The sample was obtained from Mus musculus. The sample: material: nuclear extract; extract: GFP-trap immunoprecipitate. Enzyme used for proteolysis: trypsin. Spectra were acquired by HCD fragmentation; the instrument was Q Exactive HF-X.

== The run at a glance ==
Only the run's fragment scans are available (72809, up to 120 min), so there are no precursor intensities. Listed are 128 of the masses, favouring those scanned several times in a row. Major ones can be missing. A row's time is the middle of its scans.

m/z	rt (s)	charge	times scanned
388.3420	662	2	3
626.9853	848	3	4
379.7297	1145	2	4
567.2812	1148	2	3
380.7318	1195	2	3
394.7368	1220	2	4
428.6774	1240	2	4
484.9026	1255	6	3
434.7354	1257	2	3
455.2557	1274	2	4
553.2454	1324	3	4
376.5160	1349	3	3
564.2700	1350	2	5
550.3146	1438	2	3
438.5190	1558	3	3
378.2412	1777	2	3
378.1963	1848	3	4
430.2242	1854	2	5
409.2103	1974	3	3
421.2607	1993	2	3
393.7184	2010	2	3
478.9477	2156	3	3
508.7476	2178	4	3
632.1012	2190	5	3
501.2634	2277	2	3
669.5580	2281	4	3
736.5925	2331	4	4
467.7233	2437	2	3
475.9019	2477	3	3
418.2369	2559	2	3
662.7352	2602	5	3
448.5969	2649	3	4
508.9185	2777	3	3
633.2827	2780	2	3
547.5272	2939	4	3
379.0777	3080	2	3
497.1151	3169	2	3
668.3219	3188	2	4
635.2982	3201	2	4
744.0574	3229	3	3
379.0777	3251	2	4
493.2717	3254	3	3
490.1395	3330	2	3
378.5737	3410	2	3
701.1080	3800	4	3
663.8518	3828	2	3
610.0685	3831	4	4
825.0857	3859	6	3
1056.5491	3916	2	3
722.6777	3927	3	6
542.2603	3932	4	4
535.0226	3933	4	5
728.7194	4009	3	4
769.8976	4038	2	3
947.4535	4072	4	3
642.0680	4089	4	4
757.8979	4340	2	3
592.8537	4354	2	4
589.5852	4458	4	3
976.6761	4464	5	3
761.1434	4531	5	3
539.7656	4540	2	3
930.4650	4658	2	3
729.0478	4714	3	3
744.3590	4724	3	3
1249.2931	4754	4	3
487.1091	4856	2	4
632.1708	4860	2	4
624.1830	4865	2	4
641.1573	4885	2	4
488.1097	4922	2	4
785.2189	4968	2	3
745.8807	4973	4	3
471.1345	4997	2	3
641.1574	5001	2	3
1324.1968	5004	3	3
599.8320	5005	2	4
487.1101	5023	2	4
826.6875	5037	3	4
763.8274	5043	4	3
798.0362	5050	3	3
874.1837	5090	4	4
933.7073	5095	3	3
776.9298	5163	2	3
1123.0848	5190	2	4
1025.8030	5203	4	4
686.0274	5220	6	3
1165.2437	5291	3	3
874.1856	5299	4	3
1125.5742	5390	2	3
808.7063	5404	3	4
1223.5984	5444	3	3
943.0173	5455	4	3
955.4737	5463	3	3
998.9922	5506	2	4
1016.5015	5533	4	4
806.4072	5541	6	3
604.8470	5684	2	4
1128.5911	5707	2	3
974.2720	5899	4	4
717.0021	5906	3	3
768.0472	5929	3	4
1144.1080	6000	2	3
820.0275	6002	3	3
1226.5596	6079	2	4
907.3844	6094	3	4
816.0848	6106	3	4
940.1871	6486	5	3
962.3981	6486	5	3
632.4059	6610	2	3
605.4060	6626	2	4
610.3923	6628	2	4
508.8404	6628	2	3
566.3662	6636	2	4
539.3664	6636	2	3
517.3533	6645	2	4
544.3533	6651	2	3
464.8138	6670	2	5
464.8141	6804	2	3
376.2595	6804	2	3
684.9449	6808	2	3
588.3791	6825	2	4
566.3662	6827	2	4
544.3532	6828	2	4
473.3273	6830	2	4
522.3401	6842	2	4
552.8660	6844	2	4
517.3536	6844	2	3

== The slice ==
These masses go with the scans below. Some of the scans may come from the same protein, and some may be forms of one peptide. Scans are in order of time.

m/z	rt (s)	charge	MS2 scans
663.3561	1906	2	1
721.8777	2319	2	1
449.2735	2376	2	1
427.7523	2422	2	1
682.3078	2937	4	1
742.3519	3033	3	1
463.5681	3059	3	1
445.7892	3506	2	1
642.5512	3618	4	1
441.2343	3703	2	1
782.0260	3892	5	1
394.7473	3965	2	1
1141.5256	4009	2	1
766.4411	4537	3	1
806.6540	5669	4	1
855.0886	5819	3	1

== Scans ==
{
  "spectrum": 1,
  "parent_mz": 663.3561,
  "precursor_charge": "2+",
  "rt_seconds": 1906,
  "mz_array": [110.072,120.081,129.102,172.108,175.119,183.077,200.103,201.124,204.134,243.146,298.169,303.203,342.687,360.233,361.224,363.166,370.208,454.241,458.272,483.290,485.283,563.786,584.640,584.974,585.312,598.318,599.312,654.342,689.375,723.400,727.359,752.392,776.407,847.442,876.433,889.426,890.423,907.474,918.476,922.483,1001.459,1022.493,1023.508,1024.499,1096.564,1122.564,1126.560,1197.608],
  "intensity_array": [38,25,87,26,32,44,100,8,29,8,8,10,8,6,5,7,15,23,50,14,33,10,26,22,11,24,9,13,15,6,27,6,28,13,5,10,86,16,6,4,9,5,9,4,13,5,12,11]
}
What it could be:
- KTSSGLSNTFVGK - 0.90
Protein: Sentrin-specific protease 1 (Senp1, P59110)
Peak labels: y2 204.13, y3 303.20, y7 752.39, y9 922.48, y11 1096.56, y12 1197.61, y12²⁺ 599.31, b9 876.43, b10 1023.51, b11 1122.56, y1-H2O 129.10, parent-H2O²⁺ 654.34, imm F 120.08

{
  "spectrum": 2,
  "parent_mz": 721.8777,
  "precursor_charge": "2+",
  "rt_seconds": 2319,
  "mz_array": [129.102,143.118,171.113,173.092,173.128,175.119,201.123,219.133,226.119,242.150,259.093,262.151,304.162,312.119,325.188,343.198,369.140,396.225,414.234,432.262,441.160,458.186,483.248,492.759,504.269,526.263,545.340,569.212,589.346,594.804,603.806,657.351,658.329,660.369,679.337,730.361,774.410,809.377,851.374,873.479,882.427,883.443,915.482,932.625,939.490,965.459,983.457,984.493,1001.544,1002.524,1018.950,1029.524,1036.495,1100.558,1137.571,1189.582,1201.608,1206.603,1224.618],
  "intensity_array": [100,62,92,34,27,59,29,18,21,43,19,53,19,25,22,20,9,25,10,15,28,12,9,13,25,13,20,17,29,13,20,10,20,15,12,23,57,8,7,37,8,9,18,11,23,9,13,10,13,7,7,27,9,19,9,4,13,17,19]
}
What it could be:
- GLATANGKPEPTSIS - 0.99
Protein: KAT8 regulatory NSL complex subunit 2 (Kansl2, Q8BQR4)
Peak labels: y2 219.13, y5 504.27, y7 730.36, y9 915.48, y10 1029.52, y11 1100.56, y12 1201.61, b2 171.11, b3 242.15, b4 343.20, b5 414.23, b10 939.49, b13 1224.62, y2-H2O 201.12, b4-H2O 325.19, b5-H2O 396.23, b13-H2O 1206.60, b13-H2O²⁺ 603.81, a2 143.12

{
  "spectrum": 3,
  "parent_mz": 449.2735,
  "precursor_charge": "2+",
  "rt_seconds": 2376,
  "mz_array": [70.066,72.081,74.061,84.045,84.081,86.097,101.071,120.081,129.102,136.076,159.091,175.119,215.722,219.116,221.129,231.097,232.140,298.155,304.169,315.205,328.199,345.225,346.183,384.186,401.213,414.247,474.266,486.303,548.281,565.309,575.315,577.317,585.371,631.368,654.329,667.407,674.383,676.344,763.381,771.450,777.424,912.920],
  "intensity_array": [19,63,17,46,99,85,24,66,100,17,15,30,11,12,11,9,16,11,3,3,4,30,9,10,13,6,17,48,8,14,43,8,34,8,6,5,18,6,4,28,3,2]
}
What it could be: unidentified

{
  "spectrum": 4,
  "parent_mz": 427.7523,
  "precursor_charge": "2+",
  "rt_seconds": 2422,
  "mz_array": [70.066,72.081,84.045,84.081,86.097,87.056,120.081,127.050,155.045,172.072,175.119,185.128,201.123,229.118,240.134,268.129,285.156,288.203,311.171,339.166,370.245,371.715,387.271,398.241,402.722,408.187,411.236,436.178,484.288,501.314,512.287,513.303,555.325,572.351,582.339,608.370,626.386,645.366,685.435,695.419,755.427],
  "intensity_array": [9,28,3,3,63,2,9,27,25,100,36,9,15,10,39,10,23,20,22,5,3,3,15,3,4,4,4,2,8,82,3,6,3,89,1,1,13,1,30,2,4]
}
What it could be:
- VELSQLR[+10.0083] - 0.70
- none of these - 0.30
Protein: Large ribosomal subunit protein uL29 (Rpl35, Q6ZWV7), if the peptide is right
Peak labels: y1 185.13, y4 513.30, y5 626.39, y6 755.43, b2 229.12, y5-H2O 608.37, a2 201.12, imm V 72.08, imm E-H2O 84.05, imm L/I 86.10

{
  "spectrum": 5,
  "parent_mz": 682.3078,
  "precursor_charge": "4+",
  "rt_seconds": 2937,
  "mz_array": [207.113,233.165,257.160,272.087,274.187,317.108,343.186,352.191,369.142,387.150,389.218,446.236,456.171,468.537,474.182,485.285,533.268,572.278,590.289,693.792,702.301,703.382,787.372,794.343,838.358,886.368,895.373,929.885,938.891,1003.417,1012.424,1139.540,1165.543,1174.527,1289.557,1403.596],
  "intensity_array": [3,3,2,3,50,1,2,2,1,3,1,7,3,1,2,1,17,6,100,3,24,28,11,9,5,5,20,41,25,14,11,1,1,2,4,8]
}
What it could be:
- SPAYRPDYHSDNPSSDSFLGSGDVR - 0.99
Protein: Sentrin-specific protease 1 (Senp1, P59110)
Peak labels: y2 274.19, y3 389.22, y4 446.24, y5 533.27, y6 590.29, y7²⁺ 352.19, y11 1139.54, b7 787.37, b10 1174.53, b11 1289.56, b12 1403.60, b12²⁺ 702.30, b12³⁺ 468.54, b14²⁺ 794.34, b16²⁺ 895.37, b17²⁺ 938.89, b18²⁺ 1012.42, y2-NH3 257.16, y6-H2O 572.28, y7-H2O²⁺ 343.19, b12-NH3²⁺ 693.79, b16-H2O²⁺ 886.37, b17-H2O²⁺ 929.89, b18-H2O²⁺ 1003.42, int SDN 317.11, int PSSD 387.15, int PSSDS 474.18

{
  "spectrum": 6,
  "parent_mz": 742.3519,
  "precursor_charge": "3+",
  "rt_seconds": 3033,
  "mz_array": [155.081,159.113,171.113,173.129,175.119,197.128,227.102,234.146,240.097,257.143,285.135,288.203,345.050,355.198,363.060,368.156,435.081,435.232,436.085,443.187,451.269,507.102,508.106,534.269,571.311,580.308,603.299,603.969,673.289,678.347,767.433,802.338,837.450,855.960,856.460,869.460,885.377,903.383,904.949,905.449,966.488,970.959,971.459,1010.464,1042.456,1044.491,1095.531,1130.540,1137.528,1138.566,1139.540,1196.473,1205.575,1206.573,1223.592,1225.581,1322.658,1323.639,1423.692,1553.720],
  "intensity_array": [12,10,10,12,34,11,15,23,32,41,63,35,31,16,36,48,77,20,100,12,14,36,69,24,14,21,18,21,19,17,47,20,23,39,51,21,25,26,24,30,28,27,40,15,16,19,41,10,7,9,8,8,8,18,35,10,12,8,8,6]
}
What it could be:
- HFSTAEETVQEEEKEIYR - 0.99
Protein: Sentrin-specific protease 1 (Senp1, P59110)
Peak labels: y1 175.12, y3 451.27, y4 580.31, y6 837.45, y7 966.49, y8 1095.53, y9 1223.59, y10 1322.66, y16²⁺ 970.96, y17²⁺ 1044.49, b2 285.14, b6 673.29, b7 802.34, b8 903.38, y9-H2O 1205.58, y9-NH3 1206.57, y9-H2O²⁺ 603.30, b8-H2O 885.38, b8-H2O²⁺ 443.19, a2 257.14, y16²⁺ iso1 971.46

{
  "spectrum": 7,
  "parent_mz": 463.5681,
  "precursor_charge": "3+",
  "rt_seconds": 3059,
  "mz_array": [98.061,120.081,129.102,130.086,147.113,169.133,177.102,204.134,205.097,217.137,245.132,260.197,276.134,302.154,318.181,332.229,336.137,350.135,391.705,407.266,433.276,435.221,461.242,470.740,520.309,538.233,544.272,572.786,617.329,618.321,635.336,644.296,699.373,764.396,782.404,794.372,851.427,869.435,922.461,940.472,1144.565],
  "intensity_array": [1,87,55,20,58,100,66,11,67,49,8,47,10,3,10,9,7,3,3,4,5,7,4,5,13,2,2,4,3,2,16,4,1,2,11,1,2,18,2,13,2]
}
What it could be:
- LMGFASFDSTKGK - 0.99
Protein: U4/U6.U5 small nuclear ribonucleoprotein 27 kDa protein (Snrnp27, Q8K194)
Peak labels: y1 147.11, y2 204.13, y3 332.23, y4 433.28, y5 520.31, y6 635.34, y7 782.40, y7²⁺ 391.71, y8 869.44, y8²⁺ 435.22, y9 940.47, y9²⁺ 470.74, y10²⁺ 544.27, y11 1144.57, y11²⁺ 572.79, b2 245.13, b3 302.15, y1-H2O 129.10, y1-NH3 130.09, y6-H2O 617.33, y7-H2O 764.40, y8-H2O 851.43, y9-H2O 922.46, a2 217.14, int GF-CO 177.10, int GF 205.10, int GFA 276.13, int MGF 336.14, int SFD 350.14, imm F 120.08

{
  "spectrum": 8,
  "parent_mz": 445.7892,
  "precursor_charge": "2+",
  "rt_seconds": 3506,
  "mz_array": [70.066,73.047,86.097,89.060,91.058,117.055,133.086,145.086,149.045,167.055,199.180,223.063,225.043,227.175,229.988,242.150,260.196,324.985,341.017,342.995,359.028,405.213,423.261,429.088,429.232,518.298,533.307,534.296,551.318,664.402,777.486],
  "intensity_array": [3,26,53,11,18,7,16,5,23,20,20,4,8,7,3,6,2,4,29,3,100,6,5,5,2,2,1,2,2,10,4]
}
What it could be:
- ILLQYLK - 0.50
- LLLQYLK - 0.50
I/L variants: identical fragment masses.
Protein: Sentrin-specific protease 1 (Senp1, P59110) (or a close relative)
Peak labels under the best match: y2 260.20, y3 423.26, y4 551.32, y5 664.40, y6 777.49, b2 227.18, y4-H2O 533.31, y4-NH3 534.30, a2 199.18, int LQY 405.21, int LLQY 518.30, imm L/I 86.10

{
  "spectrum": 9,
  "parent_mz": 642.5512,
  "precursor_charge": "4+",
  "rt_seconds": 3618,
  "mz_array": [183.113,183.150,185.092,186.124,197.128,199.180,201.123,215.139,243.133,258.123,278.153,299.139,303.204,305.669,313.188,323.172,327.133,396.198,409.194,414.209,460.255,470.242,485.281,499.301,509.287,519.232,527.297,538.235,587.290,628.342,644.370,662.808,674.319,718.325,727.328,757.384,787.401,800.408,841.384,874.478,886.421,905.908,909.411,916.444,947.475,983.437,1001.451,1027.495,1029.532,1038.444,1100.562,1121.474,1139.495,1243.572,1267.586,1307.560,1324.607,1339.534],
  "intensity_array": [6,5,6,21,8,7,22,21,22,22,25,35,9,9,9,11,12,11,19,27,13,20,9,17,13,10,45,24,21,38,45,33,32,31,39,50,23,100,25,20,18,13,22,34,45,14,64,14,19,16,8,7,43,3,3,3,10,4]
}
What it could be:
- ERQITEEDLEGKTEEEIEMMK - 0.99
Protein: U4/U6.U5 small nuclear ribonucleoprotein 27 kDa protein (Snrnp27, Q8K194)
Peak labels: y2 278.15, y3 409.19, y4 538.24, y7 909.41, y8 1038.44, y9 1139.50, y10 1267.59, y11 1324.61, y11²⁺ 662.81, y12²⁺ 727.33, y14²⁺ 841.38, y15²⁺ 905.91, b3 414.21, b4 527.30, b5 628.34, b6 757.38, b7 886.42, b8 1001.45, b10 1243.57, y9-H2O 1121.47, y12-H2O²⁺ 718.33, b3-H2O 396.20, b4-H2O 509.29, b5-H2O²⁺ 305.67, b8-H2O 983.44, a4 499.30, int GK 186.12, int IT-H2O 197.13, int IT 215.14, int LE 243.13

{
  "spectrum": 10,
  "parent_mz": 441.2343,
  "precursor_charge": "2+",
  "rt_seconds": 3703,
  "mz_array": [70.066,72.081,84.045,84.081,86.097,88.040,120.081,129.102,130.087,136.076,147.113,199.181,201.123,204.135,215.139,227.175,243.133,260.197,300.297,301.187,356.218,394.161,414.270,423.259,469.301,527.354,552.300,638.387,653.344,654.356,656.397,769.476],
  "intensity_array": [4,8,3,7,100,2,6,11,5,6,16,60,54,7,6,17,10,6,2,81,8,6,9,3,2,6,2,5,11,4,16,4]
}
What it could be:
- DLTEYLK - 0.85
- none of these - 0.15
Peak labels: y1 147.11, y2 260.20, y3 423.26, y4 552.30, y5 653.34, y1-H2O 129.10, y1-NH3 130.09, a1 88.04, a2 201.12, int LT 215.14, int TEY 394.16, imm E-H2O 84.05, imm K-NH3 84.08, imm L/I 86.10, imm Y 136.08
Further peaks fit a co-eluting peptide: LLELLPGK, 2+, precursor 441.79. Ions: y2 204.14, b2 227.18, y3 301.19, b3 356.22, y4 414.27, b4 469.30, y5 527.35, y6 656.40, y7 769.48

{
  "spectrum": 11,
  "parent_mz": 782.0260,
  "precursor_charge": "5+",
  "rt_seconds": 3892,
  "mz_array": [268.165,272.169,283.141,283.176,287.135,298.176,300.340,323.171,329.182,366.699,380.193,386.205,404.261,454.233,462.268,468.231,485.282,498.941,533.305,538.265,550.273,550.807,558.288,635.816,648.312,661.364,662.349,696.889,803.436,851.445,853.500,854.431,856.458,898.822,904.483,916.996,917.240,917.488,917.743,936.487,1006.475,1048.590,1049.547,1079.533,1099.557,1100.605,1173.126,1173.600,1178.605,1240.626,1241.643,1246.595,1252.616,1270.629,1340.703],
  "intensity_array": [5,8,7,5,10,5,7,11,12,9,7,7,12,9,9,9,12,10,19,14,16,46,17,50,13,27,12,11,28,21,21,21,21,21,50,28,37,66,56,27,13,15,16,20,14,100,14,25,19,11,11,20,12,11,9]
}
What it could be:
- LQEQEHAVLDSVELHLRVPLEKEIPVTAAQETRK - 0.60
- none of these - 0.40
Protein: Sentrin-specific protease 1 (Senp1, P59110), if the peptide is right
Peak labels: y3 404.26, y4 533.31, y5 661.36, y7 803.44, y8 904.48, y10 1100.61, y10²⁺ 550.81, b8²⁺ 468.23, int PVT 298.18, int ELH 380.19

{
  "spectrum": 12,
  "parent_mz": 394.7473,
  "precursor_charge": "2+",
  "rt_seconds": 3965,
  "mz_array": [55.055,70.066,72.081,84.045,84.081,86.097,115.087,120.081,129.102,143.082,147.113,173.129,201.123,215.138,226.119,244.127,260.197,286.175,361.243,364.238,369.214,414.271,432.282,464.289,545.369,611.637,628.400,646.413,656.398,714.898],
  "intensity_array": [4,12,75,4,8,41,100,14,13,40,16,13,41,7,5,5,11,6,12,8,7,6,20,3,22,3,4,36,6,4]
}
What it could be: unknown

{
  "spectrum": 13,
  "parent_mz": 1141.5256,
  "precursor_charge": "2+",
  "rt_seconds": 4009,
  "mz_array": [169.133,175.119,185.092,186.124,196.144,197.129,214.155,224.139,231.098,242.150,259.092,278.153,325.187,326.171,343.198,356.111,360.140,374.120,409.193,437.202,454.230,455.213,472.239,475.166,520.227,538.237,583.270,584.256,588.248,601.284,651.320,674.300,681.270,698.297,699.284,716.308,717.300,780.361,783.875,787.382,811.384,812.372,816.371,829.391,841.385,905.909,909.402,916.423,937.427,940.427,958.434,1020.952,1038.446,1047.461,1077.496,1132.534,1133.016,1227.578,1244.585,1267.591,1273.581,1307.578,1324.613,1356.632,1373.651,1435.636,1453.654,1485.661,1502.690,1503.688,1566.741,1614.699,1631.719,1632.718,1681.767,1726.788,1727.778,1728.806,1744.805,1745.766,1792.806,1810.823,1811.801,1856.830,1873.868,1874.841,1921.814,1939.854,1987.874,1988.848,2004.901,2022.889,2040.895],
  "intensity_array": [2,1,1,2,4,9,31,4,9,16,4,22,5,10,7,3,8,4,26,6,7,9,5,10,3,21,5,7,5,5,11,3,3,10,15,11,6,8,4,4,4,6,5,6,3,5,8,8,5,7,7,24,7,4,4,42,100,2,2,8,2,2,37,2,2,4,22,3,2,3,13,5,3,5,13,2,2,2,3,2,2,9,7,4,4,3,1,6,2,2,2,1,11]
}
Compared with scan 9, the neutral mass is about 285.14 Da lighter. Shared peaks include that scan's y3, y4, y7, y8, y10, y11, y14²⁺ and y15²⁺. Shifted by that mass: that scan's b4 to 242.15 (b2 here), b5 to 343.20 (b3 here), b6 to 472.24 (b4 here), b7 to 601.28 (b5 here), b8 to 716.31 (b6 here).
What it could be:
- QITEEDLEGKTEEEIEMMK - 0.99
Protein: U4/U6.U5 small nuclear ribonucleoprotein 27 kDa protein (Snrnp27, Q8K194)
Peak labels: y2 278.15, y3 409.19, y4 538.24, y5 651.32, y6 780.36, y7 909.40, y8 1038.45, y10 1267.59, y11 1324.61, y12 1453.65, y13 1566.74, y13²⁺ 783.88, y14 1681.77, y14²⁺ 841.39, y15 1810.82, y15²⁺ 905.91, y16 1939.85, y17 2040.90, y17²⁺ 1020.95, y18²⁺ 1077.50, b2 242.15, b3 343.20, b4 472.24, b5 601.28, b6 716.31, b7 829.39, b8 958.43, b11 1244.59, b12 1373.65, b13 1502.69, b14 1631.72, b14²⁺ 816.37, b15 1744.81, b16 1873.87, b16²⁺ 937.43, b17 2004.90, y4-H2O 520.23, y11-NH3 1307.58, y12-H2O 1435.64, y15-H2O 1792.81, y17-H2O 2022.89, b2-H2O 224.14, b3-H2O 325.19, b3-NH3 326.17, b4-H2O 454.23, b4-NH3 455.21, b5-H2O 583.27, b5-NH3 584.26, b6-H2O 698.30, b6-NH3 699.28, b7-H2O 811.38, b7-NH3 812.37, b8-H2O 940.43, b11-NH3 1227.58, b12-NH3 1356.63, b13-NH3 1485.66, b14-NH3 1614.70, b15-H2O 1726.79, b15-NH3 1727.78, b16-NH3 1856.83, b17-NH3 1987.87, a2 214.16, parent-H2O²⁺ 1132.53, parent-NH3²⁺ 1133.02, int GK 186.12, int TE 231.10, int EE 259.09, int EED-H2O 356.11, int TEE 360.14, int EED 374.12, int TEED 475.17, b13 iso1 1503.69, b14 iso1 1632.72

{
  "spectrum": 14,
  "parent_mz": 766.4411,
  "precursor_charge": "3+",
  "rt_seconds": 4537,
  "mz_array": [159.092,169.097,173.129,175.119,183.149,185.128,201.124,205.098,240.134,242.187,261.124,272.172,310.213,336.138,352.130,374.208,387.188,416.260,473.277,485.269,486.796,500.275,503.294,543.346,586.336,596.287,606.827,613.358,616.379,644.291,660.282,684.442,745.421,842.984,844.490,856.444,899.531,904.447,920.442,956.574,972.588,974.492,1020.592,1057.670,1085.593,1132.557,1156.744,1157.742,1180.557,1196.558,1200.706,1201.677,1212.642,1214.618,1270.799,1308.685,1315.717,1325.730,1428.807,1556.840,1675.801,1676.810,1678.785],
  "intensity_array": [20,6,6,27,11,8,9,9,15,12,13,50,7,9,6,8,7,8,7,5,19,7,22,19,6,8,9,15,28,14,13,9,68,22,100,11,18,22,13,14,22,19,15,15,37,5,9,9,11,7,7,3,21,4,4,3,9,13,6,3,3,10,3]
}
What it could be:
- KEELLKQLDDLKVELSQLR - 0.99
Protein: Large ribosomal subunit protein uL29 (Rpl35, Q6ZWV7)
Peak labels: y1 175.12, y3 416.26, y4 503.29, y5 616.38, y6 745.42, y7 844.49, y8 972.59, y8²⁺ 486.80, y10 1200.71, y11 1315.72, y12 1428.81, y14²⁺ 842.98, y15²⁺ 899.53, y17²⁺ 1020.59, b3 387.19, b4 500.28, b5 613.36, b10 1212.64, b10²⁺ 606.83, b11 1325.73, b2-H2O 240.13, int LS-CO 173.13, int LS 201.12, int LK 242.19, int KQLD 485.27

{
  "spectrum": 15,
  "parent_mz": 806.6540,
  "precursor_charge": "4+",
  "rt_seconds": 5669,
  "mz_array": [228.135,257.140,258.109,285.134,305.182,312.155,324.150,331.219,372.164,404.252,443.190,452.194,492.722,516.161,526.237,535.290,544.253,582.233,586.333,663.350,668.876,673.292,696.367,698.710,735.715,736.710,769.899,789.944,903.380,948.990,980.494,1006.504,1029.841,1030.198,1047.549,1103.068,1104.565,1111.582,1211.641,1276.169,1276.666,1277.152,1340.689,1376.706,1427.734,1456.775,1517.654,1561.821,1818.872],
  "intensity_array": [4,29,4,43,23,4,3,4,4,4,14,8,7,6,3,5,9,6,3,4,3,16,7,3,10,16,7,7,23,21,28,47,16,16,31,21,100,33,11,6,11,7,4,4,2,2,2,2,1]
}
Relative to scan 6, the neutral mass is about 998.55 Da heavier. Recurring here: scan 6's b2, b6 and b8.
What it could be:
- HFSTAEETVQEEEKEIYRQLLQMVTGK - 0.99
Protein: Sentrin-specific protease 1 (Senp1, P59110)
Peak labels: y3 305.18, y4 404.25, y5 535.29, y6 663.35, y11²⁺ 668.88, y13²⁺ 789.94, y17²⁺ 1047.55, y17³⁺ 698.71, y18²⁺ 1111.58, y20²⁺ 1211.64, y21²⁺ 1276.17, y22²⁺ 1340.69, y25³⁺ 980.49, b2 285.13, b3 372.16, b5 544.25, b6 673.29, b8 903.38, b8²⁺ 452.19, b13 1517.65, y13-NH3 1561.82, y18-NH3²⁺ 1103.07, b5-H2O 526.24, b8-H2O²⁺ 443.19, b9-H2O²⁺ 492.72, a2 257.14, int VQ 228.14, int QE 258.11, y21²⁺ iso1 1276.67

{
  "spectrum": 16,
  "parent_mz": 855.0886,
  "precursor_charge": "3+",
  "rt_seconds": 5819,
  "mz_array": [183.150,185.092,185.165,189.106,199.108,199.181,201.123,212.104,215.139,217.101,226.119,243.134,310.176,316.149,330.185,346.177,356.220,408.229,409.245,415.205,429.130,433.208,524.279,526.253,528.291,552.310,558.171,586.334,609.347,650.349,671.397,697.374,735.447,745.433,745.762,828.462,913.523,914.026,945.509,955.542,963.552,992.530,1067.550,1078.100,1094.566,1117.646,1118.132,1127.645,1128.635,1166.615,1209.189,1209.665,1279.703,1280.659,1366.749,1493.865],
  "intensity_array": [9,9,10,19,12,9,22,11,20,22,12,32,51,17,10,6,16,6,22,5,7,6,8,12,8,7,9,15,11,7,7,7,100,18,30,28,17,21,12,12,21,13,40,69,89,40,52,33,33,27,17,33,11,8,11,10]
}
What it could be: unidentified

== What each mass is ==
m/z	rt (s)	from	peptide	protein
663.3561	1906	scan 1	KTSSGLSNTFVGK	Senp1
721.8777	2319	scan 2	GLATANGKPEPTSIS	Kansl2
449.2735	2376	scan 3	no label	-
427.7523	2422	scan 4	VELSQLR[+10.0083] (uncertain)	Rpl35, if the peptide is right
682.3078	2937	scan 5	SPAYRPDYHSDNPSSDSFLGSGDVR	Senp1
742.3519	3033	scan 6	HFSTAEETVQEEEKEIYR	Senp1
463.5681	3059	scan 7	LMGFASFDSTKGK	Snrnp27
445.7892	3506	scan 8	ILLQYLK (I or L uncertain)	Senp1 (or a close relative)
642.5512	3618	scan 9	ERQITEEDLEGKTEEEIEMMK	Snrnp27
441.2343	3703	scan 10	DLTEYLK	-
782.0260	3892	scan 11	LQEQEHAVLDSVELHLRVPLEKEIPVTAAQETRK (uncertain)	Senp1, if the peptide is right
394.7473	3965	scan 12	no label	-
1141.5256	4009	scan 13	QITEEDLEGKTEEEIEMMK	Snrnp27
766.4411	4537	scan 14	KEELLKQLDDLKVELSQLR	Rpl35
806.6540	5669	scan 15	HFSTAEETVQEEEKEIYRQLLQMVTGK	Senp1
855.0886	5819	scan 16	no label	-

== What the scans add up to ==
- Scans 1, 5, 6, 8 and 15: 5 peptides of Sentrin-specific protease 1 (Senp1, P59110). These scans cover residues 64-88, 124-136, 178-204 and 558-564 of its 640 residues. 1 of the peptides could also come from a close relative. Scan 11 may belong here too.
- Scans 7, 9 and 13: 3 peptides of U4/U6.U5 small nuclear ribonucleoprotein 27 kDa protein (Snrnp27, Q8K194). These scans cover residues 85-118 of its 155 residues.